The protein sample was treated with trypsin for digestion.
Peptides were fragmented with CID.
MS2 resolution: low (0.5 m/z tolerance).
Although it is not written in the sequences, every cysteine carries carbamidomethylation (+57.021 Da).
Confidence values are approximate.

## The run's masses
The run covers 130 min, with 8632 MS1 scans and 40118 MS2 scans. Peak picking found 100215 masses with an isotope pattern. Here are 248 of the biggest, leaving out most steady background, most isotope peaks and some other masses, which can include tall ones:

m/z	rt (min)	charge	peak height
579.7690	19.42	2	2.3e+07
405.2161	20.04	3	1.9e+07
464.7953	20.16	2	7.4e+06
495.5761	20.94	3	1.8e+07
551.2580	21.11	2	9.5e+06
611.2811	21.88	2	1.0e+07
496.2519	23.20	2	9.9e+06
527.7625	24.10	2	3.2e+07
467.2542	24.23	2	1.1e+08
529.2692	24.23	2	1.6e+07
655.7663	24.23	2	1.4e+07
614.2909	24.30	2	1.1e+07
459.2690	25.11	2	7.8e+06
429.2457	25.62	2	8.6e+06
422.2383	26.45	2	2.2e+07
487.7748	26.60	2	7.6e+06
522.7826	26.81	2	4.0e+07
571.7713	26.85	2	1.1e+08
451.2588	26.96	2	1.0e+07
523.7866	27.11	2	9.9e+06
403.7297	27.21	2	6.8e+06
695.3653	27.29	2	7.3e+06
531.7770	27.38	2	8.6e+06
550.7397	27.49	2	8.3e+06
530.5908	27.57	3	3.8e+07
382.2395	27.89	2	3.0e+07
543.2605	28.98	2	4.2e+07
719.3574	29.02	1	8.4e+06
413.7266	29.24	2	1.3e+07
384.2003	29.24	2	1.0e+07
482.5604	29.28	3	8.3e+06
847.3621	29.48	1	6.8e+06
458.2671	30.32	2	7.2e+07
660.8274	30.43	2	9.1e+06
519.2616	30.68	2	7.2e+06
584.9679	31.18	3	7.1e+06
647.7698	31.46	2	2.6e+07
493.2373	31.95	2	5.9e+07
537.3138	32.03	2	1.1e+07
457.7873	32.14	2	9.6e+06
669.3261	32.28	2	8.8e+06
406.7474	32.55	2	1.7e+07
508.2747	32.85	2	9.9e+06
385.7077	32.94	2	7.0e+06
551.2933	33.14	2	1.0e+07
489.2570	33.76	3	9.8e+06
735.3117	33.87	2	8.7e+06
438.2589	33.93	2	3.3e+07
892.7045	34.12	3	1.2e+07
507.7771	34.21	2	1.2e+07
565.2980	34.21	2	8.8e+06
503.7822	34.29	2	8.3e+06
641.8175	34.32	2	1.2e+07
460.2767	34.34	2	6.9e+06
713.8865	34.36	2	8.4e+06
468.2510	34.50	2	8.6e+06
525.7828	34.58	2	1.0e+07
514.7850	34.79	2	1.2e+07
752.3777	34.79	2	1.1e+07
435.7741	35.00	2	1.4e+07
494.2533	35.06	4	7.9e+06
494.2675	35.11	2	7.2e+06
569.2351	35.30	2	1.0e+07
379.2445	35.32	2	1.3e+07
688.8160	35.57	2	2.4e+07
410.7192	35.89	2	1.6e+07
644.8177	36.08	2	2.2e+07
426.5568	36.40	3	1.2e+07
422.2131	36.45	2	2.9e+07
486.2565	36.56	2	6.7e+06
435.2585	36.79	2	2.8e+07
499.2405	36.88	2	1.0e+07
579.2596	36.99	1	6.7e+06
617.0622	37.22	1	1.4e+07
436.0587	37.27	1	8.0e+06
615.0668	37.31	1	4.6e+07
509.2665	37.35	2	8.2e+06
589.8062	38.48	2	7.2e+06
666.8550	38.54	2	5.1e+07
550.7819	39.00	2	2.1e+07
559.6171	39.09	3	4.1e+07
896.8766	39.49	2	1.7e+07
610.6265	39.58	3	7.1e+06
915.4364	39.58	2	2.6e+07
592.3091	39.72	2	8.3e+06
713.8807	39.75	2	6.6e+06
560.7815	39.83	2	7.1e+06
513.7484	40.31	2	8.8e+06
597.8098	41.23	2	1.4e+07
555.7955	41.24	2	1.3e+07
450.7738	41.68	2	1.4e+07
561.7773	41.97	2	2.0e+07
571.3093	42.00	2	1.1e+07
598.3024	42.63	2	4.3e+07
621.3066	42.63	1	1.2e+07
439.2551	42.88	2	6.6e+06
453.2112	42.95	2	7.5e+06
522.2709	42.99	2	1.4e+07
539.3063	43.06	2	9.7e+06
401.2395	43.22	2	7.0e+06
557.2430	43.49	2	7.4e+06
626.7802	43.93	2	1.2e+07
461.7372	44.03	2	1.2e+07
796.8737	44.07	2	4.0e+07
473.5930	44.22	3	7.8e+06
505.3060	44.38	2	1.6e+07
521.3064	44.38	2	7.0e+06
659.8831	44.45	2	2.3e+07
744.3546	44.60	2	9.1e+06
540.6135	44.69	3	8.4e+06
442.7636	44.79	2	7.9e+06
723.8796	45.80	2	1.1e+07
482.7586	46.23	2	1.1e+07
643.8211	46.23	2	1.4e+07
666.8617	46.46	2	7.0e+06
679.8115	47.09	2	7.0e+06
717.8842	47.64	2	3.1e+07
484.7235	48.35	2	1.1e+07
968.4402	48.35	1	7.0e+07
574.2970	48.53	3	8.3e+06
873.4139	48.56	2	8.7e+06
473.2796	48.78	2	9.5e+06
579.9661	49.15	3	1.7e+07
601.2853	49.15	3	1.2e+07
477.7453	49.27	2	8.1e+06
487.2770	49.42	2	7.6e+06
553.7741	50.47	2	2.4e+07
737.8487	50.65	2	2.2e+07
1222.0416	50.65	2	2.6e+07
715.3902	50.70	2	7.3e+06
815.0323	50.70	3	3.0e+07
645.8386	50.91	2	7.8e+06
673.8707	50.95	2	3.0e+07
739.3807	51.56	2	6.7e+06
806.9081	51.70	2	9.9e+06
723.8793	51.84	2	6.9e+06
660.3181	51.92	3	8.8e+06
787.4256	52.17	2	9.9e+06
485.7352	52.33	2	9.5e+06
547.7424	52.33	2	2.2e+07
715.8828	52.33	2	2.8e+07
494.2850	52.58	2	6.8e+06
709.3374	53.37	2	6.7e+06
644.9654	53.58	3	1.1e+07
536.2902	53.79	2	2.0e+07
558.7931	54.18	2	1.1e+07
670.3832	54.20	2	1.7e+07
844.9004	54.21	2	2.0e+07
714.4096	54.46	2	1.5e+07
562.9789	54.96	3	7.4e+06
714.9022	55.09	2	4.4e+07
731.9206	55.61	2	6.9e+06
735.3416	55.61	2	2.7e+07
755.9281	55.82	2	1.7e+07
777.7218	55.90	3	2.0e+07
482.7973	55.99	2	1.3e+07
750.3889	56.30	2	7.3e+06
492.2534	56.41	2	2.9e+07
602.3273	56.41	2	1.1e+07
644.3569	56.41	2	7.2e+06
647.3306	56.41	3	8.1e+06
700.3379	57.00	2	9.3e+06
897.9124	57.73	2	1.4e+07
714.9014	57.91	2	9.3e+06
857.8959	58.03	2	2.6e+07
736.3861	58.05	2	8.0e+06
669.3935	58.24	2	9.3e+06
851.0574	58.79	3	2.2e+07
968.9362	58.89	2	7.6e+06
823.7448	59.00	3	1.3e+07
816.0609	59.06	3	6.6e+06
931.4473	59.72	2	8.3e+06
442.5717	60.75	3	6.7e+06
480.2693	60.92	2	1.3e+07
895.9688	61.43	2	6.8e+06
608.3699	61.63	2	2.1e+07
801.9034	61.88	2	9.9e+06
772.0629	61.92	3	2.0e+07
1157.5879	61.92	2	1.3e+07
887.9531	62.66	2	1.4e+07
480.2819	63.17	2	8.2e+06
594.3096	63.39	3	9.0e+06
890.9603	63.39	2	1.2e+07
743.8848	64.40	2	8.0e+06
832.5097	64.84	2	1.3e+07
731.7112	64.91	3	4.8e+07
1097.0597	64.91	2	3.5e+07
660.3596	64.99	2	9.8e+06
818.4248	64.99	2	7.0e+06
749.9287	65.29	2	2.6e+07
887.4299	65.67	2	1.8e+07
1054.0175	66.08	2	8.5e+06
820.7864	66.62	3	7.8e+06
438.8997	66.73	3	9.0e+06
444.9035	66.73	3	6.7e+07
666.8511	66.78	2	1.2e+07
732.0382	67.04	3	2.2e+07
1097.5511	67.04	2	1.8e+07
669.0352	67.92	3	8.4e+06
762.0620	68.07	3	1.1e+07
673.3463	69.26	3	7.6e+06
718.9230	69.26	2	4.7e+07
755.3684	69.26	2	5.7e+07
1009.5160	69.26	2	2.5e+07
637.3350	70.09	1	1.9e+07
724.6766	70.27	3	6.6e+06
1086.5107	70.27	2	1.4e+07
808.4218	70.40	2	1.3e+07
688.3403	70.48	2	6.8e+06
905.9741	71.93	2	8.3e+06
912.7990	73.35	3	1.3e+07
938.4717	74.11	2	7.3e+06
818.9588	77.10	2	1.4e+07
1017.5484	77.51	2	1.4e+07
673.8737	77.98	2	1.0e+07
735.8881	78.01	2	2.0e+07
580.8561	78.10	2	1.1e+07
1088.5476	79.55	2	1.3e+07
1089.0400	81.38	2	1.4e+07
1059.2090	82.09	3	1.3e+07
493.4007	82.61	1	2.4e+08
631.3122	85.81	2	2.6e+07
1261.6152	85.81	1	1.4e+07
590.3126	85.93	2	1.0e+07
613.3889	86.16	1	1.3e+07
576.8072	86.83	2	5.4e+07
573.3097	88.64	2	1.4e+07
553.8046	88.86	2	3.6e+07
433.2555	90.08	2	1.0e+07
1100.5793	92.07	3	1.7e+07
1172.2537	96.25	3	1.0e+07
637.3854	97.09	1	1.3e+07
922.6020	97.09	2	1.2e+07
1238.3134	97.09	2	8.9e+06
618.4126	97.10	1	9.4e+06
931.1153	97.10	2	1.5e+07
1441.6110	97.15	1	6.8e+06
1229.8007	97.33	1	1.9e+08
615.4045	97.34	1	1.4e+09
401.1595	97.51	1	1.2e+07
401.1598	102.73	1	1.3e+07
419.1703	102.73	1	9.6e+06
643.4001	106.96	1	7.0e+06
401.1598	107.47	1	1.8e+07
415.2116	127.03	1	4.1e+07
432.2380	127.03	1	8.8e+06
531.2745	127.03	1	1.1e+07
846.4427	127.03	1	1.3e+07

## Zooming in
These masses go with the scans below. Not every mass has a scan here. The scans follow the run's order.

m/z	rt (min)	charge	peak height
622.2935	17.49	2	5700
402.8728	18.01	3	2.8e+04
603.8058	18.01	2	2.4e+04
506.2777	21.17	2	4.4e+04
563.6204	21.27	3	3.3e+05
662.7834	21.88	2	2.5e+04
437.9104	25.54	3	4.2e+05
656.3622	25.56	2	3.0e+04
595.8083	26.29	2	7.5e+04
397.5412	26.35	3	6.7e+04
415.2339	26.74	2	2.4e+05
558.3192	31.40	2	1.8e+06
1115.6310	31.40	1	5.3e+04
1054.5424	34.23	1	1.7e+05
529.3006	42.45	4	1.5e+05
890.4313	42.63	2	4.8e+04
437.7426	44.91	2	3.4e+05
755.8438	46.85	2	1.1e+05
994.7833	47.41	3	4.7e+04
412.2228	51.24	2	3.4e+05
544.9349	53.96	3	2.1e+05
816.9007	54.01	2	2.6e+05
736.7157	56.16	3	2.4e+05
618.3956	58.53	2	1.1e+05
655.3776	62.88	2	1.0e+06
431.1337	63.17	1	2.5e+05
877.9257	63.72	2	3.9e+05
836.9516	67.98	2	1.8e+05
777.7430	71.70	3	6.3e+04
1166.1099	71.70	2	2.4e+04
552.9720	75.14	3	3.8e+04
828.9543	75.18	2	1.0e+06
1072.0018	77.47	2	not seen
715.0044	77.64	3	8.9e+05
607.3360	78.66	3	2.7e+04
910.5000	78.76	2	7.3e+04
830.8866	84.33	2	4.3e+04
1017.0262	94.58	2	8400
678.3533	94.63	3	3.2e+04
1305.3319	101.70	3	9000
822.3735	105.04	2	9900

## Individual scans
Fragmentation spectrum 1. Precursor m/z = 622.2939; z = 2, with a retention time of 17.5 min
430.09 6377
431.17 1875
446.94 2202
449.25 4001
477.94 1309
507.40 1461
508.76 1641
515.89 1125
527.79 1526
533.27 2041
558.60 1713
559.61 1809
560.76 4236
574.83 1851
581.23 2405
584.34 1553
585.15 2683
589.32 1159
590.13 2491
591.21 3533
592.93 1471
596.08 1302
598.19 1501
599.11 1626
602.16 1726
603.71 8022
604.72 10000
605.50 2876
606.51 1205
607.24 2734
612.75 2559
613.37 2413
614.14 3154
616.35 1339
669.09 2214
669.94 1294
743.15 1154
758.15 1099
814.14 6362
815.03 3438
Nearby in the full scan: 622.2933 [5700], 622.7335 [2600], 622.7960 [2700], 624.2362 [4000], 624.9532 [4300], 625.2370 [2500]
Peak labels: 430.09 is y4, 431.17 is y4 iso1, 446.94 is b4, 613.37 is p-H2O(2+), 669.09 is y7, 743.15 is b7, 814.14 is b8, 815.03 is b8 iso1
Rank 1: TEESKPAAPEGQ
Certainty: fairly confident, 90%
Could also be: none close

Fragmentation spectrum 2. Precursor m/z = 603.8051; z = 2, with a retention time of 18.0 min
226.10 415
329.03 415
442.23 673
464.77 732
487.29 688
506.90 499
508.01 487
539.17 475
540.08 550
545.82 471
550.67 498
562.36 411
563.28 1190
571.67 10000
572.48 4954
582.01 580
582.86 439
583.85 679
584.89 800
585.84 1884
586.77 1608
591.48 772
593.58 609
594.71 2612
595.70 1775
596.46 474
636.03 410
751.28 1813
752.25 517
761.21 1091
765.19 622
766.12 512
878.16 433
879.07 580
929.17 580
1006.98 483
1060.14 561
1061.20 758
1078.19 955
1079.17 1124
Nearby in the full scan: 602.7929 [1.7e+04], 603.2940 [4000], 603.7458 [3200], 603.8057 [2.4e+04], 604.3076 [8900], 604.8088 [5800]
Peak labels: 329.03 is b3, 442.23 is b4, 594.71 is p-H2O(2+), 636.03 is y5, 765.19 is y6, 878.16 is y7, 929.17 is b8-NH3, 1078.19 is y9
Rank 1: KAEIEEM(ox)VNK
Certainty: confident, 99%
Could also be: none close

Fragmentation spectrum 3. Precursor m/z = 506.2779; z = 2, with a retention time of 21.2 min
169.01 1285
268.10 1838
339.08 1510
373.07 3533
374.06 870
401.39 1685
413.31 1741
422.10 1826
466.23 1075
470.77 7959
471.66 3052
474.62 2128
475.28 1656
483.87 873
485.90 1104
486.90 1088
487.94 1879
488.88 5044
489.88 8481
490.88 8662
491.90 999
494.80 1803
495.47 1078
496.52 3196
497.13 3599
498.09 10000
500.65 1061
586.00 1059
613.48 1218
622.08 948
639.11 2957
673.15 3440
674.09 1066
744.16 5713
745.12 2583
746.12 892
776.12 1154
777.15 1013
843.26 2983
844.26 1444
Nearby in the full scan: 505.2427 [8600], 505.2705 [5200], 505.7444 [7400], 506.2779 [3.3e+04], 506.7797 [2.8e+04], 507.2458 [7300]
Peak labels: 169.01 is b2, 268.10 is b3, 339.08 is b4, 373.07 is y3, 374.06 is y3 iso1, 422.10 is y8(2+), 470.77 is y9(2+), 497.13 is p-H2O(2+), 498.09 is p-NH3(2+), 586.00 is y5, 622.08 is b7-NH3, 639.11 is b7, 673.15 is y6, 674.09 is y6 iso1, 744.16 is y7, 745.12 is y7 iso1, 843.26 is y8, 844.26 is y8 iso1
Rank 1: APVASNVPEK
Certainty: confident, 99%
Could also be: none close

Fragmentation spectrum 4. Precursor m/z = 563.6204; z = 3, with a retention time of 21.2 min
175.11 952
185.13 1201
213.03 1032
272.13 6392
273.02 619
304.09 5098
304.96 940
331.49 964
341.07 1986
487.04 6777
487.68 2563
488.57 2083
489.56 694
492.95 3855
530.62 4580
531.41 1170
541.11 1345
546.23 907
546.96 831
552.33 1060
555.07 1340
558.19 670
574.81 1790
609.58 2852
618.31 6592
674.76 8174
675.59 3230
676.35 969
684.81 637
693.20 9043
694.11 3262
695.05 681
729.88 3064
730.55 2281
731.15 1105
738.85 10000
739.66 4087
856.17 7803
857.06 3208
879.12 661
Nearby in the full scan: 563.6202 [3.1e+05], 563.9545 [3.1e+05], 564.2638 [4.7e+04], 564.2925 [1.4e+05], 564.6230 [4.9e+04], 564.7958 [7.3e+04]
Peak labels: none made
Rank 1: unknown

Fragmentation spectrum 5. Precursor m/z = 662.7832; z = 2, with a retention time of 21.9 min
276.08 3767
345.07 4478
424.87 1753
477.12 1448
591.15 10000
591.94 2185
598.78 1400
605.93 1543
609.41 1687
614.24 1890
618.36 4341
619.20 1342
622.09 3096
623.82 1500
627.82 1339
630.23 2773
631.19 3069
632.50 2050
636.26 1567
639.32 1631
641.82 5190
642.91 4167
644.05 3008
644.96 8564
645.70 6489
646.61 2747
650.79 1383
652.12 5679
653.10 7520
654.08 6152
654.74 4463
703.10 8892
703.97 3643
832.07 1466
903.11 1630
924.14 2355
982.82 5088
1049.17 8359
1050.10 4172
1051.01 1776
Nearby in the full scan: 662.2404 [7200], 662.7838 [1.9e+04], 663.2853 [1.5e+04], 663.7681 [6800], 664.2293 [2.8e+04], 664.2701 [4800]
Peak labels: 276.08 is b2, 477.12 is y4, 605.93 is y5, 622.09 is b5, 703.10 is y6, 703.97 is y6 iso1, 832.07 is y7, 1049.17 is y9, 1050.10 is y9 iso1
Rank 1: FQGCEPETSNR
Certainty: confident, 99%
Could also be: none close

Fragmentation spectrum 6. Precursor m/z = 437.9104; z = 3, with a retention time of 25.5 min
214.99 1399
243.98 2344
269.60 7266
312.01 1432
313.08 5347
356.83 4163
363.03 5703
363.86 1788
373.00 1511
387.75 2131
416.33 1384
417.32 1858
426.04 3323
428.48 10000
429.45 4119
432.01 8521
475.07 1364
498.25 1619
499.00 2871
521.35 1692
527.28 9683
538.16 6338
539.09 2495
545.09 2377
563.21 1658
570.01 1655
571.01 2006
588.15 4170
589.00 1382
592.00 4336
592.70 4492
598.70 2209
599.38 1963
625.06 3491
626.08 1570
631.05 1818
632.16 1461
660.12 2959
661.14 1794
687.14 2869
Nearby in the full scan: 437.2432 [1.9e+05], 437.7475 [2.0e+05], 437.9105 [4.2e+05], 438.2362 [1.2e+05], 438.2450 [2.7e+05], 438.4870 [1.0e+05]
Peak labels: 269.60 is y4(2+), 312.01 is y2, 313.08 is y5(2+), 363.03 is y6(2+), 387.75 is b8(2+), 432.01 is p-H2O(3+), 475.07 is b5, 538.16 is y4, 539.09 is y4 iso1, 588.15 is b6, 589.00 is b6 iso1, 592.70 is y11(2+), 625.06 is y5, 626.08 is y5 iso1, 687.14 is b7
Rank 1: KFGAAIVSPEHR
Certainty: confident, 99%
Could also be: none close

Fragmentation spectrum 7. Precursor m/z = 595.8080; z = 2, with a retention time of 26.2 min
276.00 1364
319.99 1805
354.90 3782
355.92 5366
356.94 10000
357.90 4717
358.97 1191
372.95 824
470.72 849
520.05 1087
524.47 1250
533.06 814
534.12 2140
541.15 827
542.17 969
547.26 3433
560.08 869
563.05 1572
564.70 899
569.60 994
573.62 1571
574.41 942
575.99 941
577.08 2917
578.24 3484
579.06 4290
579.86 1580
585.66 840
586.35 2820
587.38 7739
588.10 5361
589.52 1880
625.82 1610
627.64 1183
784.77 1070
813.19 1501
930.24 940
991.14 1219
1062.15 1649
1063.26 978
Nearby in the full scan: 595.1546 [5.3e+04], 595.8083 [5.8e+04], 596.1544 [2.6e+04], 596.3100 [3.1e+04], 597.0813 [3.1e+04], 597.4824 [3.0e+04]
Peak labels: none made
Rank 1: KAEIEEMVNK
Certainty: fairly confident, 90%
Could also be: none close

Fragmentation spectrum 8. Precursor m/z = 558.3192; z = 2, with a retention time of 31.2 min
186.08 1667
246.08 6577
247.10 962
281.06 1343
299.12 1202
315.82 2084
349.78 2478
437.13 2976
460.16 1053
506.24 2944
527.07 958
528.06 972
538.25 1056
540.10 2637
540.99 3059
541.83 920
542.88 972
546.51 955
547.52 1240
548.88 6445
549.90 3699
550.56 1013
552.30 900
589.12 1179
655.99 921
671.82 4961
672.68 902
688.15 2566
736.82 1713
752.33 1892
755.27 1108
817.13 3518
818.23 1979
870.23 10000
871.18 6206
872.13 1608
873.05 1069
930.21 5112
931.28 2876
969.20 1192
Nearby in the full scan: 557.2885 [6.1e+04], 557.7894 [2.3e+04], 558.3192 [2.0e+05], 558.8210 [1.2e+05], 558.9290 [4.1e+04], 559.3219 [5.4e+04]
Peak labels: 186.08 is b2, 246.08 is y2, 281.06 is b3-H2O, 299.12 is b3, 460.16 is y4, 527.07 is b5, 548.88 is p-H2O(2+), 589.12 is y5, 655.99 is b6, 688.15 is y6, 755.27 is b7, 817.13 is y7, 818.23 is y7 iso1, 870.23 is b8, 871.18 is b8 iso1, 930.21 is y8, 931.28 is y8 iso1, 969.20 is b9
Rank 1: GKLEVEVDVK
Certainty: confident, 99%
Could also be: none close

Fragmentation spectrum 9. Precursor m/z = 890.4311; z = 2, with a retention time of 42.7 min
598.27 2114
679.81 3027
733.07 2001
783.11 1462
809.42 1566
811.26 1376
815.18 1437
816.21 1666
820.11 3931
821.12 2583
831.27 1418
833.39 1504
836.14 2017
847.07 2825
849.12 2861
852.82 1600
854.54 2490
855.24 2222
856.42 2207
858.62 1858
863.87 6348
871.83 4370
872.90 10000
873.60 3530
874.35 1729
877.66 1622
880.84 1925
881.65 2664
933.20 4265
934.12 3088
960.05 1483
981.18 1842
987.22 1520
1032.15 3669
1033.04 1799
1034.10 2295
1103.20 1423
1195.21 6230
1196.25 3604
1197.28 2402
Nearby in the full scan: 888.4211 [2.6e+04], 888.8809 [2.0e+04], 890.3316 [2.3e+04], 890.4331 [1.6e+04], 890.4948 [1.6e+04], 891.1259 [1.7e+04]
Peak labels: 733.07 is y6, 820.11 is y7, 821.12 is y7 iso1, 847.07 is b8, 933.20 is y8, 934.12 is y8 iso1, 1032.15 is y9, 1033.04 is y9 iso1, 1103.20 is y10
Rank 1: LSCTSQAVLSDNTLDR
Certainty: fairly confident, 90%
Could also be: none close

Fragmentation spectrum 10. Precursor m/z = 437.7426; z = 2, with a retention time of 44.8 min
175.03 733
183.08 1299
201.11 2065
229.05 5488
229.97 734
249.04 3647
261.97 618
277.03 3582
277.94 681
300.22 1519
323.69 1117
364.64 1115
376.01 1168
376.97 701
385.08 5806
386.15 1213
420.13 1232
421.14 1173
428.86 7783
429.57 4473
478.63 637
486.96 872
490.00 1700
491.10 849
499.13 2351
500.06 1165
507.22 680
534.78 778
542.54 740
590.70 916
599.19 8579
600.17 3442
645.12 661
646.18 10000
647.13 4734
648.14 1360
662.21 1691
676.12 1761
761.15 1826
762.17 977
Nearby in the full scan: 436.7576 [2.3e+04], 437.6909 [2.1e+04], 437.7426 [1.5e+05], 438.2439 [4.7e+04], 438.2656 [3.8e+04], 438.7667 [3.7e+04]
Peak labels: 175.03 is y1, 201.11 is a2, 229.05 is b2, 323.69 is y5(2+), 376.01 is b3, 385.08 is y3, 386.15 is y3 iso1, 428.86 is p-H2O(2+), 429.57 is p-NH3(2+), 490.00 is b4, 499.13 is y4, 646.18 is y5, 647.13 is y5 iso1, 761.15 is y6, 762.17 is y6 iso1
Rank 1: IDFNPIR
Certainty: confident, 98%
Could also be: none close

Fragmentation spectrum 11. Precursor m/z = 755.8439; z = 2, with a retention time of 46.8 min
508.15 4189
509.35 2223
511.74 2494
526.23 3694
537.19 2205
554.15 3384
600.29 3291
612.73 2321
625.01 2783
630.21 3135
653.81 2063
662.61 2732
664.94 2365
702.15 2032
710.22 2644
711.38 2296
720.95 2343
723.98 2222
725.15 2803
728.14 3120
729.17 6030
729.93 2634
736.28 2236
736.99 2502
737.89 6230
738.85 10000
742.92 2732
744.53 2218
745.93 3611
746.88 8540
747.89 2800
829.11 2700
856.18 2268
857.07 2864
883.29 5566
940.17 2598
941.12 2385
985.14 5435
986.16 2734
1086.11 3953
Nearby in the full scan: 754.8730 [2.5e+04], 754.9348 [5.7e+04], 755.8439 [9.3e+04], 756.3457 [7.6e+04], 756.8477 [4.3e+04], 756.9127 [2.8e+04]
Peak labels: 508.15 is b5-H2O, 526.23 is b5, 600.29 is y9(2+), 664.94 is y10(2+), 710.22 is y5-H2O, 728.14 is y5, 746.88 is p-H2O(2+), 856.18 is y6, 985.14 is y7, 986.16 is y7 iso1, 1086.11 is y8
Rank 1: (pyro)-QAELTEQWEHEK
Certainty: confident, 99%
Could also be: none close

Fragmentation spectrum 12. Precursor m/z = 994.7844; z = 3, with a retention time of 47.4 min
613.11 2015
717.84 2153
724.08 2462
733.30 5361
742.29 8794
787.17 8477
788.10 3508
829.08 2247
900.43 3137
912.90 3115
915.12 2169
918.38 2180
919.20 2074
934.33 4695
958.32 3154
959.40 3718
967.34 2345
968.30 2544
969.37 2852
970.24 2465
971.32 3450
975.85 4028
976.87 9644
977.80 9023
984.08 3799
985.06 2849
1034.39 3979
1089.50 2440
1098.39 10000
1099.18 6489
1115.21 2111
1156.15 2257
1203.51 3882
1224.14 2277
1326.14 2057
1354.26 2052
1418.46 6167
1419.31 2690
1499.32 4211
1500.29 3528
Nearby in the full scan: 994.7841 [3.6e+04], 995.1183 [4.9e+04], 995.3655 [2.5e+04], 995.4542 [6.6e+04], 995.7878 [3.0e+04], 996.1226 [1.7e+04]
Peak labels: 733.30 is b14-H2O(2+), 742.29 is b14(2+), 787.17 is y7, 788.10 is y7 iso1, 900.43 is b9, 915.12 is y8, 934.33 is b18(2+), 1034.39 is b20(2+), 1089.50 is b21-H2O(2+), 1098.39 is b21(2+), 1115.21 is y10, 1203.51 is b23(2+), 1354.26 is b26(2+), 1418.46 is b27(2+), 1499.32 is y14, 1500.29 is y14 iso1
Rank 1: DATPN(deam)GSQKPEEEVPTGEAEQPITEAEQ
Certainty: leaning, 80%
Could also be: DATPNGSQ(deam)KPEEEVPTGEAEQPITEAEQ [doubtful, 5%]
The site of the modification is ambiguous.

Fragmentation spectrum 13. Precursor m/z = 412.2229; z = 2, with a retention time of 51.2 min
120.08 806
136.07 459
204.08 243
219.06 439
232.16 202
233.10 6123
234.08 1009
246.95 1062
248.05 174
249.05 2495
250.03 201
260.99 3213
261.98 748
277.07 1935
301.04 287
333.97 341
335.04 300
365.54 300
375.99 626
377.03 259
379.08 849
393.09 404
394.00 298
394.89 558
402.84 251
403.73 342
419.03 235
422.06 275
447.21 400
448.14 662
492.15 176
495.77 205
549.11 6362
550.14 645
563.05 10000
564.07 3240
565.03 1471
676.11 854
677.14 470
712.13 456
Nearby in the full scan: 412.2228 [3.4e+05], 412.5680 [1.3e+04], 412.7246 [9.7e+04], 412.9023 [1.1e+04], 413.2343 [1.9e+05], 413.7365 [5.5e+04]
Peak labels: 204.08 is y2, 233.10 is a2, 260.99 is b2, 335.04 is y3, 375.99 is b3, 448.14 is y4, 563.05 is y5, 564.07 is y5 iso1, 676.11 is y6, 677.14 is b6
Rank 1: FLDLMGK
Certainty: fairly confident, 85%
Could also be: FIDAMVK [doubtful, 10%]
Another sequence also explains some of the peaks.

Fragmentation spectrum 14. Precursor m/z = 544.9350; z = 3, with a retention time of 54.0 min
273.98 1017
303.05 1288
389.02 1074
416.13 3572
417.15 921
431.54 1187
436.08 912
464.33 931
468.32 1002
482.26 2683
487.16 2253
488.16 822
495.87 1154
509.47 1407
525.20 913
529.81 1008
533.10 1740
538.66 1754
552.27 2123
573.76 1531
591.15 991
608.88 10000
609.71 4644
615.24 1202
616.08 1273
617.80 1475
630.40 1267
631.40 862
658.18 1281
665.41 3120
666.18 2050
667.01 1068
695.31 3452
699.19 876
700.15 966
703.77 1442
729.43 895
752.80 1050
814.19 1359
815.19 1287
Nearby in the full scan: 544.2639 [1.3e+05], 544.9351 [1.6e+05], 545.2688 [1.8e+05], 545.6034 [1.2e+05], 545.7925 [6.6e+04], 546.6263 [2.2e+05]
Peak labels: 303.05 is y2, 416.13 is y3, 417.15 is y3 iso1, 487.16 is y4, 488.16 is y4 iso1, 509.47 is y9(2+) or b9(2+), 573.76 is b10(2+), 608.88 is b11(2+), 615.24 is y5, 665.41 is b12(2+), 703.77 is y12(2+)
Rank 1: ILEEMDSAEQALQR
Certainty: confident, 99%
Could also be: none close

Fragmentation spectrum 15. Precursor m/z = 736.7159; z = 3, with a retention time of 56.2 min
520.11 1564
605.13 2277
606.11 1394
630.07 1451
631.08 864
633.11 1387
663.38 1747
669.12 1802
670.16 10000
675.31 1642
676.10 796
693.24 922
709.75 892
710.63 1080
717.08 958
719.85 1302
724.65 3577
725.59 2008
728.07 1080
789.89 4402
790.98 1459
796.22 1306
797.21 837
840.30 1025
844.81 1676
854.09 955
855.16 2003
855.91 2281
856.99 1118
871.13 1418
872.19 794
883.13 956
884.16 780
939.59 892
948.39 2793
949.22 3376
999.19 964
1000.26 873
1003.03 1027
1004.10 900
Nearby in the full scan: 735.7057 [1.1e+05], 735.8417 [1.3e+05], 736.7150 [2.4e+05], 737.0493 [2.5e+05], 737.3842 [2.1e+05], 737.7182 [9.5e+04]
Peak labels: 520.11 is y5, 605.13 is y12(2+), 630.07 is b5, 633.11 is y6, 663.38 is b12(2+), 669.12 is y13(2+), 789.89 is y15(2+), 796.22 is y7, 797.21 is y7 iso1, 844.81 is b15(2+), 855.16 is y16(2+), 883.13 is y8, 948.39 is y17(2+), 1003.03 is b18(2+)
Rank 1: IAQWMLQKPGATSYIGCVGK
Certainty: confident, 99%
Could also be: none close

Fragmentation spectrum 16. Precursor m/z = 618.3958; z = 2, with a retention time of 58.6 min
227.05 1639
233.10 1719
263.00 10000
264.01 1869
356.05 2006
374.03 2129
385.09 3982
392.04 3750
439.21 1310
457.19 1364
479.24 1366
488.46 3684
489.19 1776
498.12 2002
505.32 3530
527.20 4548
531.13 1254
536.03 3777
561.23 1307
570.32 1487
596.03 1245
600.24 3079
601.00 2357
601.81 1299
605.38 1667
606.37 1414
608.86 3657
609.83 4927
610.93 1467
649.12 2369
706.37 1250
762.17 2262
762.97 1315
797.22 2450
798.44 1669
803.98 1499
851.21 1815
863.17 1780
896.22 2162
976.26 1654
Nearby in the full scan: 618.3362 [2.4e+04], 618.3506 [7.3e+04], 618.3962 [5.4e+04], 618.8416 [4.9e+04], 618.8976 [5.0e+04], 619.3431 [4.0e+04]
Peak labels: 227.05 is b2, 385.09 is y3, 439.21 is b4, 498.12 is y4, 505.32 is y9(2+), 797.22 is y7, 851.21 is b8, 896.22 is y8
Rank 1: IIIVGNQLPIR
Certainty: confident, 99%
Could also be: none close

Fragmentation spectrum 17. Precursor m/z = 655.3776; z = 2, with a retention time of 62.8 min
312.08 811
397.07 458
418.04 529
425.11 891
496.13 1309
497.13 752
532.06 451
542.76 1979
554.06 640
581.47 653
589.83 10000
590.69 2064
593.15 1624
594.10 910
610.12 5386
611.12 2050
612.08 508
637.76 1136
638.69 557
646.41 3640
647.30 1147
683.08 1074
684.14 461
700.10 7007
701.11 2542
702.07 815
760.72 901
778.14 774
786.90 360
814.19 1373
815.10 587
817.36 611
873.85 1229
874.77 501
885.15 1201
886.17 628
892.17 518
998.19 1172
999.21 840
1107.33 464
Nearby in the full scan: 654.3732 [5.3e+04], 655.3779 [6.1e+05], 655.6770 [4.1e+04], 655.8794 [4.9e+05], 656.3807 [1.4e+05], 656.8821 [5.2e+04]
Peak labels: 312.08 is b3, 397.07 is a4, 418.04 is y4, 425.11 is b4, 496.13 is b5, 532.06 is y5, 593.15 is b6-NH3, 610.12 is b6, 611.12 is b6 iso1, 646.41 is p-H2O(2+), 683.08 is y7-NH3, 684.14 is y7-NH3 iso1, 700.10 is y7, 701.11 is y7 iso1, 778.14 is b8, 814.19 is y8, 815.10 is y8 iso1, 885.15 is y9, 886.17 is y9 iso1, 892.17 is b9, 998.19 is y10, 999.21 is y10 iso1, 1107.33 is b11
Rank 1: VLVIANPANTNAL
Certainty: confident, 99%
Could also be: none close

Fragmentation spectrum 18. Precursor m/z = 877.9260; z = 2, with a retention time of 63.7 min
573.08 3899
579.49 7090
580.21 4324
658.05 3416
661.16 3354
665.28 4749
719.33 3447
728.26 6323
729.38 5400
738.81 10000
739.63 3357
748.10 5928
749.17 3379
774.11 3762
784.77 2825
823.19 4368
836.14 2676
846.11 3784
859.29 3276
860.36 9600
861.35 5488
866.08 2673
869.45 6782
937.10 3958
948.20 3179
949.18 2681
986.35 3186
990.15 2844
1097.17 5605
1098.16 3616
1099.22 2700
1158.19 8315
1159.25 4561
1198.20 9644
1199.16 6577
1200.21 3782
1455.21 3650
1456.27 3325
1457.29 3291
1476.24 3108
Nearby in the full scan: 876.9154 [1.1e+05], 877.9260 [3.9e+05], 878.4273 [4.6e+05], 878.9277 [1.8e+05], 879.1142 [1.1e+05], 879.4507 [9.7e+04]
Peak labels: 658.05 is b6, 728.26 is y13(2+), 784.77 is y14(2+), 836.14 is y7, 937.10 is y8, 1097.17 is y9, 1098.16 is y9 iso1, 1198.20 is y10, 1199.16 is y10 iso1, 1455.21 is y13, 1456.27 is y13 iso1
Rank 1: WLSGLTCTDENFIAK
Certainty: leaning, 80%
Could also be: none of these [doubtful, 20%]

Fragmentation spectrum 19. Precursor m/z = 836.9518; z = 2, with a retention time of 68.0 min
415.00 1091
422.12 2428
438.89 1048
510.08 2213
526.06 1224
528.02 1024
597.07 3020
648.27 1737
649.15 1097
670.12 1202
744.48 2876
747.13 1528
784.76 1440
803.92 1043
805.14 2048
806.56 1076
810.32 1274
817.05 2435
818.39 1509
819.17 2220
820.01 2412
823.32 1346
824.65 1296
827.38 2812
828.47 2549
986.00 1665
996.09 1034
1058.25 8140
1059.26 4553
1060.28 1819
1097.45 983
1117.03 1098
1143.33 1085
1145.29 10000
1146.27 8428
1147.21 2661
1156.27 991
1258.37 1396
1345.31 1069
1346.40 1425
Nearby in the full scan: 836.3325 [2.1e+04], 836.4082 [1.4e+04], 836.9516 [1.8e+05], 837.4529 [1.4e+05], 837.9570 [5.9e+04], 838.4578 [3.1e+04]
Peak labels: 415.00 is b5, 510.08 is b6-H2O, 528.02 is b6, 597.07 is b7-H2O, 648.27 is y5, 744.48 is y14(2+), 747.13 is y6, 1058.25 is y9, 1059.26 is y9 iso1, 1145.29 is y10, 1146.27 is y10 iso1, 1258.37 is y11, 1345.31 is y12
Rank 1: GQAASISPDVVQM(ox)LLK
Certainty: confident, 99%
Could also be: none close

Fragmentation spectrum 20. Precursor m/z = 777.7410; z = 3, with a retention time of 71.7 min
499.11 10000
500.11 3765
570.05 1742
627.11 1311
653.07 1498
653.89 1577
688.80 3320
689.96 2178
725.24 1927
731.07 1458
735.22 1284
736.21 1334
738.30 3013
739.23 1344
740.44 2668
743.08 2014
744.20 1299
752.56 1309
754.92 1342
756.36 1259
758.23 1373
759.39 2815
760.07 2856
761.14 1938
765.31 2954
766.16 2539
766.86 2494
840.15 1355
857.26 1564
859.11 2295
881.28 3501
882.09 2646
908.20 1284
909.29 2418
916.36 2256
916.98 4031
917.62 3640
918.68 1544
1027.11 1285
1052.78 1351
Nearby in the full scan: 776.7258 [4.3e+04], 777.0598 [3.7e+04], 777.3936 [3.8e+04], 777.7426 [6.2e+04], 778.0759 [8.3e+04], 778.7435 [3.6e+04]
Peak labels: 499.11 is y4, 500.11 is y4 iso1, 570.05 is y5, 627.11 is y6, 688.80 is b12(2+), 738.30 is b13(2+), 840.15 is y16(2+), 881.28 is b16(2+), 916.98 is b17(2+)
Rank 1: FDYILNQQALVAVDNGAPINR
Certainty: fairly confident, 90%
Could also be: none close

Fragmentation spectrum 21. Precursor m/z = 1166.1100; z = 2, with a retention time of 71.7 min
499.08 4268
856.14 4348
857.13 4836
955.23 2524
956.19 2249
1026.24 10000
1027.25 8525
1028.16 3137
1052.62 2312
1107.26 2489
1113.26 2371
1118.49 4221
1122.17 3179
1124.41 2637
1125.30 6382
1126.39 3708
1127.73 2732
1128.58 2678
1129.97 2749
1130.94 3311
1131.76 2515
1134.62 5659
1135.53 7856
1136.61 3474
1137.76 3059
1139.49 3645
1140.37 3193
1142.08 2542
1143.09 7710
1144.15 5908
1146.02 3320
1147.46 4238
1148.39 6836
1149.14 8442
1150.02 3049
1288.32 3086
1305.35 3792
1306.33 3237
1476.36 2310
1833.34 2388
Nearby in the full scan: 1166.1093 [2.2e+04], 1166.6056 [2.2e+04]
Peak labels: 499.08 is y4, 856.14 is y8, 955.23 is y9, 1026.24 is y10, 1107.26 is y11-H2O, 1125.30 is y11, 1126.39 is y11 iso1, 1305.35 is b11, 1306.33 is b11 iso1
Rank 1: FDYILNQQALVAVDNGAPINR
Certainty: fairly confident, 90%
Could also be: none close

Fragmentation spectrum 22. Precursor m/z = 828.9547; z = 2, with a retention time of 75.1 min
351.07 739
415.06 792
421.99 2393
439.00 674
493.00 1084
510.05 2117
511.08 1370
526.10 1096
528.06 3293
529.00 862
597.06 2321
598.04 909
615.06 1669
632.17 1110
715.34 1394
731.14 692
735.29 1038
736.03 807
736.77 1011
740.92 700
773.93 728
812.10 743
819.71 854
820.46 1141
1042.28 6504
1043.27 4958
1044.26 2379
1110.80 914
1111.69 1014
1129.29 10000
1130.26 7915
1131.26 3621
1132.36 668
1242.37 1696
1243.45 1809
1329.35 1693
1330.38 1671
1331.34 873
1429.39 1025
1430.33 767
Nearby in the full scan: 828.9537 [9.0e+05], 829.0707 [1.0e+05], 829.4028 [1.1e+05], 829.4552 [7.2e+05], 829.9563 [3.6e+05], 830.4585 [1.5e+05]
Relative to scan 19, this peptide measures about 15.99 Da lighter. Shared peaks include that scan's b5 and b6. Shifted by that mass: scan 19's y5 to 632.17, y6 to 731.14, y9 to 1042.28, y10 to 1129.29, y11 to 1242.37.
Peak labels: 415.06 is b5, 510.05 is b6-H2O, 528.06 is b6, 529.00 is b6 iso1, 597.06 is b7-H2O, 615.06 is b7, 632.17 is y5, 731.14 is y6, 736.03 is y14(2+), 812.10 is y7-H2O, 819.71 is p-H2O(2+), 1042.28 is y9, 1043.27 is y9 iso1, 1129.29 is y10, 1130.26 is y10 iso1, 1242.37 is y11, 1329.35 is y12, 1330.38 is y12 iso1
Rank 1: GQAASISPDVVQMLLK
Certainty: fairly confident, 90%
Could also be: none close

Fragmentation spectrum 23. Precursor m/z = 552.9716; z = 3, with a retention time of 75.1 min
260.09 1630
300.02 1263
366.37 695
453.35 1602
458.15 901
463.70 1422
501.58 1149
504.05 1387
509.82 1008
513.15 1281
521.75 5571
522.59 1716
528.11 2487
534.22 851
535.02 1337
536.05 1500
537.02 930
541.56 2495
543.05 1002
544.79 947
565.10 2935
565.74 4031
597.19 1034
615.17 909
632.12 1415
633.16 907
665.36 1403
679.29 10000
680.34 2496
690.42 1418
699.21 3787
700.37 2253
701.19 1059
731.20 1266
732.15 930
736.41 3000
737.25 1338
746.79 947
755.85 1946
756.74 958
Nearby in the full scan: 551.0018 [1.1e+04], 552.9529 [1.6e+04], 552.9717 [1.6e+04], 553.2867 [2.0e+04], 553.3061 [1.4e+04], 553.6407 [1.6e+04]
The same neutral mass as scan 22, in a different charge state and at about the same time. The peaks in common include that scan's b6, y5, y6 and y14(2+).
Peak labels: 260.09 is y2, 366.37 is y6(2+), 463.70 is b10(2+), 504.05 is y4, 521.75 is y9(2+), 528.11 is b6, 565.74 is y10(2+), 597.19 is b7-H2O, 615.17 is b7 or y5-NH3, 632.12 is y5, 665.36 is y12(2+), 699.21 is b14(2+), 731.20 is y6, 736.41 is y14(2+), 755.85 is b15(2+)
Rank 1: GQAASISPDVVQMLLK
Certainty: confident, 99%
Could also be: none close

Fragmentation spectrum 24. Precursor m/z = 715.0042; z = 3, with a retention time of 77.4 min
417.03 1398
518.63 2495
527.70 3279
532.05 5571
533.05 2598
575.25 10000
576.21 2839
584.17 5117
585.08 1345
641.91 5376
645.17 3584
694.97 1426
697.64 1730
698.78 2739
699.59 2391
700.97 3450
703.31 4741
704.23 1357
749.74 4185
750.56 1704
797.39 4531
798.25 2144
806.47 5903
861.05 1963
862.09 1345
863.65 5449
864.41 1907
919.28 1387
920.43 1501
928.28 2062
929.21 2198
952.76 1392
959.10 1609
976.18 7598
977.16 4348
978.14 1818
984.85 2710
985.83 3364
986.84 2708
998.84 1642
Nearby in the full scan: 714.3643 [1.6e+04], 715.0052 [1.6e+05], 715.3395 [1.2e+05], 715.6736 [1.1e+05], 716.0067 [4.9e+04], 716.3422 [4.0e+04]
Peak labels: 417.03 is y3, 518.63 is b9-H2O(2+), 527.70 is b9(2+), 532.05 is y4, 584.17 is b10(2+), 641.91 is b11(2+), 645.17 is y5, 749.74 is b13(2+), 806.47 is b14(2+), 861.05 is y7, 862.09 is y7 iso1, 863.65 is b15(2+), 919.28 is b16-H2O(2+), 928.28 is b16(2+), 976.18 is y8, 977.16 is y8 iso1, 984.85 is b17(2+)
Rank 1: NALHDCLETIDDTLDELR
Certainty: confident, 99%
Could also be: none close

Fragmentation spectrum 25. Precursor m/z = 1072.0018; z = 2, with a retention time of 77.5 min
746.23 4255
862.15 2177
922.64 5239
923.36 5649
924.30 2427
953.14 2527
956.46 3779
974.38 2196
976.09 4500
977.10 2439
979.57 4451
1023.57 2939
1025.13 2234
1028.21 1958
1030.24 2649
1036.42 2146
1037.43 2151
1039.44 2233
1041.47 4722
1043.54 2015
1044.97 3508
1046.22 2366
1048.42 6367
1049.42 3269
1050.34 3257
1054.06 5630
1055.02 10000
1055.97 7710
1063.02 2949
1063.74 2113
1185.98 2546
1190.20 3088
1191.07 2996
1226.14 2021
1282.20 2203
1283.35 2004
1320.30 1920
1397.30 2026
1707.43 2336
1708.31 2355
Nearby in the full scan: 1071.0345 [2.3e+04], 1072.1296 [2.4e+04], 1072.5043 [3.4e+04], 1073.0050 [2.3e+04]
Peak labels: 746.23 is y6, 922.64 is y15(2+), 953.14 is b8, 976.09 is y8, 977.10 is y8 iso1, 979.57 is y16(2+), 1054.06 is b9, 1063.02 is p-H2O(2+), 1190.20 is y10, 1282.20 is b11, 1283.35 is b11 iso1, 1397.30 is b12, 1707.43 is y14, 1708.31 is y14 iso1
Rank 1: NALHDCLETIDDTLDELR
Certainty: fairly confident, 90%
Could also be: none close

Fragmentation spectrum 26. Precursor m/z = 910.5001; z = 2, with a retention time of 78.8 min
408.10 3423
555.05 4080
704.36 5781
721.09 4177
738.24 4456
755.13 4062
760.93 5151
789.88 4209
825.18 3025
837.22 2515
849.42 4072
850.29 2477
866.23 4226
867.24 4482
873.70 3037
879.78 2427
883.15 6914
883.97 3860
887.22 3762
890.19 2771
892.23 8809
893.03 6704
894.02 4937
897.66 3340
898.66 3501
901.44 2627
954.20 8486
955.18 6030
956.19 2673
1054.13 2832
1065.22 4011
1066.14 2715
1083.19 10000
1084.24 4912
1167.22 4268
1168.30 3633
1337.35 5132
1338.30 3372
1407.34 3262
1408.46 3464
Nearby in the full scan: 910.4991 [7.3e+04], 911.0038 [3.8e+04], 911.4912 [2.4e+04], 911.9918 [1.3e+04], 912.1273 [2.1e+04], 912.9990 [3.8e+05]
Peak labels: 555.05 is y5, 755.13 is y7, 789.88 is y15(2+), 825.18 is y16(2+), 866.23 is b9, 883.15 is y8, 883.97 is y8 iso1, 901.44 is p-H2O(2+), 954.20 is y9, 955.18 is y9 iso1, 1065.22 is b11, 1066.14 is b11 iso1, 1167.22 is y11, 1168.30 is y11 iso1, 1337.35 is y13, 1338.30 is y13 iso1
Rank 1: GLALQGLNVAQSLFSSSK
Certainty: confident, 99%
Could also be: none close

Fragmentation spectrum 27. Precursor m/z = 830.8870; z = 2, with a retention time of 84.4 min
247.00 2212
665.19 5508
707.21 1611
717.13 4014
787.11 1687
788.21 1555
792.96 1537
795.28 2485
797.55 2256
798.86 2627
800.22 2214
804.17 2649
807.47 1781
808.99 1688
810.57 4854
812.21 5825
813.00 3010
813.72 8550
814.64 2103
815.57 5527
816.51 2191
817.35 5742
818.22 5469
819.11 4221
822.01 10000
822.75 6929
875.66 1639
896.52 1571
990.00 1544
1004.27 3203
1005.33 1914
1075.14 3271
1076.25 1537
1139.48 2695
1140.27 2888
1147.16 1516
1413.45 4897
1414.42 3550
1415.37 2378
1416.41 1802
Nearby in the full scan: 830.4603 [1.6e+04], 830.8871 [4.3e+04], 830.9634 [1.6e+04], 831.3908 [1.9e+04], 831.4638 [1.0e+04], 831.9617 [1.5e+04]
Peak labels: 822.01 is p-H2O(2+), 822.75 is p-NH3(2+), 1004.27 is y8, 1005.33 is y8 iso1, 1139.48 is a10
Rank 1: QWAEAATDFFEAFK
Certainty: tentative, 60%
Could also be: none of these [tentative, 40%]

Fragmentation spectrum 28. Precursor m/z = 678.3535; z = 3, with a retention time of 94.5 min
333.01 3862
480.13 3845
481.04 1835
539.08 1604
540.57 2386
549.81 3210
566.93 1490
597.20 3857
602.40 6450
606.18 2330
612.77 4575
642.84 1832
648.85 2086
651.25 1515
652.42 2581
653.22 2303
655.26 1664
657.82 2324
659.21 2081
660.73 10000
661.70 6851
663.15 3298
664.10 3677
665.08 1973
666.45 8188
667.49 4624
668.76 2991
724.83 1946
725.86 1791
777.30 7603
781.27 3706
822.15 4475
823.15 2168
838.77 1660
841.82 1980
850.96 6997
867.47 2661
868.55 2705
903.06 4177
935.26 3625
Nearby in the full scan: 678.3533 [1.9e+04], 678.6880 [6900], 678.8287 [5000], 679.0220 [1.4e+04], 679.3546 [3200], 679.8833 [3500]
Peak labels: 333.01 is y3, 480.13 is y4, 549.81 is b11(2+), 597.20 is b12-H2O(2+), 606.18 is b12(2+), 659.21 is y12-H2O(2+), 664.10 is b13(2+), 668.76 is y12(2+), 724.83 is y13(2+), 777.30 is b15(2+), 781.27 is y14(2+), 822.15 is y7, 823.15 is y7 iso1, 838.77 is y15(2+), 841.82 is b16-H2O(2+), 850.96 is b16(2+), 867.47 is y16(2+), 903.06 is y17(2+), 935.26 is y8
Rank 1: EVAGDLITEAVLDQVFGEK
Certainty: confident, 99%
Could also be: none close

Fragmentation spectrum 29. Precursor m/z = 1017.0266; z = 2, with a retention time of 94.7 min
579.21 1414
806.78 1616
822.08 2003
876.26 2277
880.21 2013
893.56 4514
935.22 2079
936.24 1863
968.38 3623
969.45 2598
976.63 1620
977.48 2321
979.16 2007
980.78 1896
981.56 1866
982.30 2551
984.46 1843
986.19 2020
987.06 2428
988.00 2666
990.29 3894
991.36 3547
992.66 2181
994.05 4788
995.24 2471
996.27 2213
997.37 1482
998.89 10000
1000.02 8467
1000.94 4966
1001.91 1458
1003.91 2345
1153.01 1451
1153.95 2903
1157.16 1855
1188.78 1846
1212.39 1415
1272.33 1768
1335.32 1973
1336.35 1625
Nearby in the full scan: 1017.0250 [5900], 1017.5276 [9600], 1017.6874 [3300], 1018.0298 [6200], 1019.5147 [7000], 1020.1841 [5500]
Peak labels: 579.21 is y5, 822.08 is y7, 935.22 is y8, 1335.32 is y12, 1336.35 is y12 iso1
Rank 1: EVAGDLITEAVLDQVFGEK
Certainty: tentative, 60%
Could also be: none of these [tentative, 40%]

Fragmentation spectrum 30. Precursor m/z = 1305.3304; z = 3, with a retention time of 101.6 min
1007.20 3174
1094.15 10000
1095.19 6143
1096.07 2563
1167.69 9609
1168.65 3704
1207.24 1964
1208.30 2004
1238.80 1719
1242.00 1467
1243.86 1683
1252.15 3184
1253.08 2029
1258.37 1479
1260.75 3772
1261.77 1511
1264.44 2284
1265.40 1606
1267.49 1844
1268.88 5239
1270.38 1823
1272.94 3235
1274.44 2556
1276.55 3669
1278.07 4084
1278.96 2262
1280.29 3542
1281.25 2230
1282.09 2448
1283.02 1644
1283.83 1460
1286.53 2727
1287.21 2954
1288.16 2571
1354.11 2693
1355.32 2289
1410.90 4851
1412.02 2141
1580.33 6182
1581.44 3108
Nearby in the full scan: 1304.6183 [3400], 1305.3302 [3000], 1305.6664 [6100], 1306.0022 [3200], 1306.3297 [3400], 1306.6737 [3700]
Peak labels: 1007.20 is y8, 1094.15 is y9, 1095.19 is y9 iso1, 1167.69 is y20(2+), 1207.24 is y10, 1272.94 is y22(2+), 1354.11 is b27(2+), 1410.90 is b28(2+)
Rank 1: SAGVPVILDAGGM(ox)DAPLPPELLSYVDILSPNESELYR
Certainty: tentative, 60%
Could also be: none of these [tentative, 40%]

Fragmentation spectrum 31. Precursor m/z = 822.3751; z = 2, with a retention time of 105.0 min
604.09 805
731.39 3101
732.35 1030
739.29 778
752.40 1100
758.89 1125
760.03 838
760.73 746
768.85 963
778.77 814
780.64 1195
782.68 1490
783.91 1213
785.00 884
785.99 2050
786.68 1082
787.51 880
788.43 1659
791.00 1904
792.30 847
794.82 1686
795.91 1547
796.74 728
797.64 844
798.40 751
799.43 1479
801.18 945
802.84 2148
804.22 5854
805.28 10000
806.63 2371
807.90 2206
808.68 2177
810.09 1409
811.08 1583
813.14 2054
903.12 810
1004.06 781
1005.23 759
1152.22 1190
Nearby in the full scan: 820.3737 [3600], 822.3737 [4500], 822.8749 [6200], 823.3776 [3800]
Peak labels: 788.43 is y6
Rank 1: (pyro)-QWAEAATDFFEAFK
Certainty: tentative, 60%
Could also be: none of these [tentative, 40%]

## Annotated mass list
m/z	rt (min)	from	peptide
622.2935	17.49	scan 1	TEESKPAAPEGQ
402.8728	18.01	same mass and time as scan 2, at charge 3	KAEIEEM(ox)VNK
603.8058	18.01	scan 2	KAEIEEM(ox)VNK
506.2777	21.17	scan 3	APVASNVPEK
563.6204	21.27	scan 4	no label
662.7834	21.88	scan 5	FQGCEPETSNR
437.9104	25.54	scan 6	KFGAAIVSPEHR
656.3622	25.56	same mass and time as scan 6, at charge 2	KFGAAIVSPEHR
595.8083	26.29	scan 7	KAEIEEMVNK
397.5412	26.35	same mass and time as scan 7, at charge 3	KAEIEEMVNK
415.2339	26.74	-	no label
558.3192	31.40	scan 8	GKLEVEVDVK
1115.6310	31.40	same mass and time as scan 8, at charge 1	GKLEVEVDVK
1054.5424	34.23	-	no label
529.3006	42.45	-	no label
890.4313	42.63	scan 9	LSCTSQAVLSDNTLDR
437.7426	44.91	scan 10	IDFNPIR
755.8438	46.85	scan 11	(pyro)-QAELTEQWEHEK
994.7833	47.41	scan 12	DATPN(deam)GSQKPEEEVPTGEAEQPITEAEQ (site uncertain)
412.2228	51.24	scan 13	FLDLMGK
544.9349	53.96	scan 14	ILEEMDSAEQALQR
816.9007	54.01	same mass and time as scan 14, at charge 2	ILEEMDSAEQALQR
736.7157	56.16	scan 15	IAQWMLQKPGATSYIGCVGK
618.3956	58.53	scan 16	IIIVGNQLPIR
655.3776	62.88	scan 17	VLVIANPANTNAL
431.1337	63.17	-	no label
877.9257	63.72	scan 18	WLSGLTCTDENFIAK (uncertain)
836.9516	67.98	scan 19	GQAASISPDVVQM(ox)LLK
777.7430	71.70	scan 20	FDYILNQQALVAVDNGAPINR
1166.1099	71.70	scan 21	FDYILNQQALVAVDNGAPINR
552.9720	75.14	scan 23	GQAASISPDVVQMLLK
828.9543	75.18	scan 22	GQAASISPDVVQMLLK
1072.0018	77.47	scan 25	NALHDCLETIDDTLDELR
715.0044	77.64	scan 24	NALHDCLETIDDTLDELR
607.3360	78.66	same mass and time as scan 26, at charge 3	GLALQGLNVAQSLFSSSK
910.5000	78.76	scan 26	GLALQGLNVAQSLFSSSK
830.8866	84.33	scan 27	QWAEAATDFFEAFK (uncertain)
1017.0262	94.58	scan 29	EVAGDLITEAVLDQVFGEK (uncertain)
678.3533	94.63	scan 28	EVAGDLITEAVLDQVFGEK
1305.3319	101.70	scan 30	SAGVPVILDAGGM(ox)DAPLPPELLSYVDILSPNESELYR (uncertain)
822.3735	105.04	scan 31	(pyro)-QWAEAATDFFEAFK (uncertain)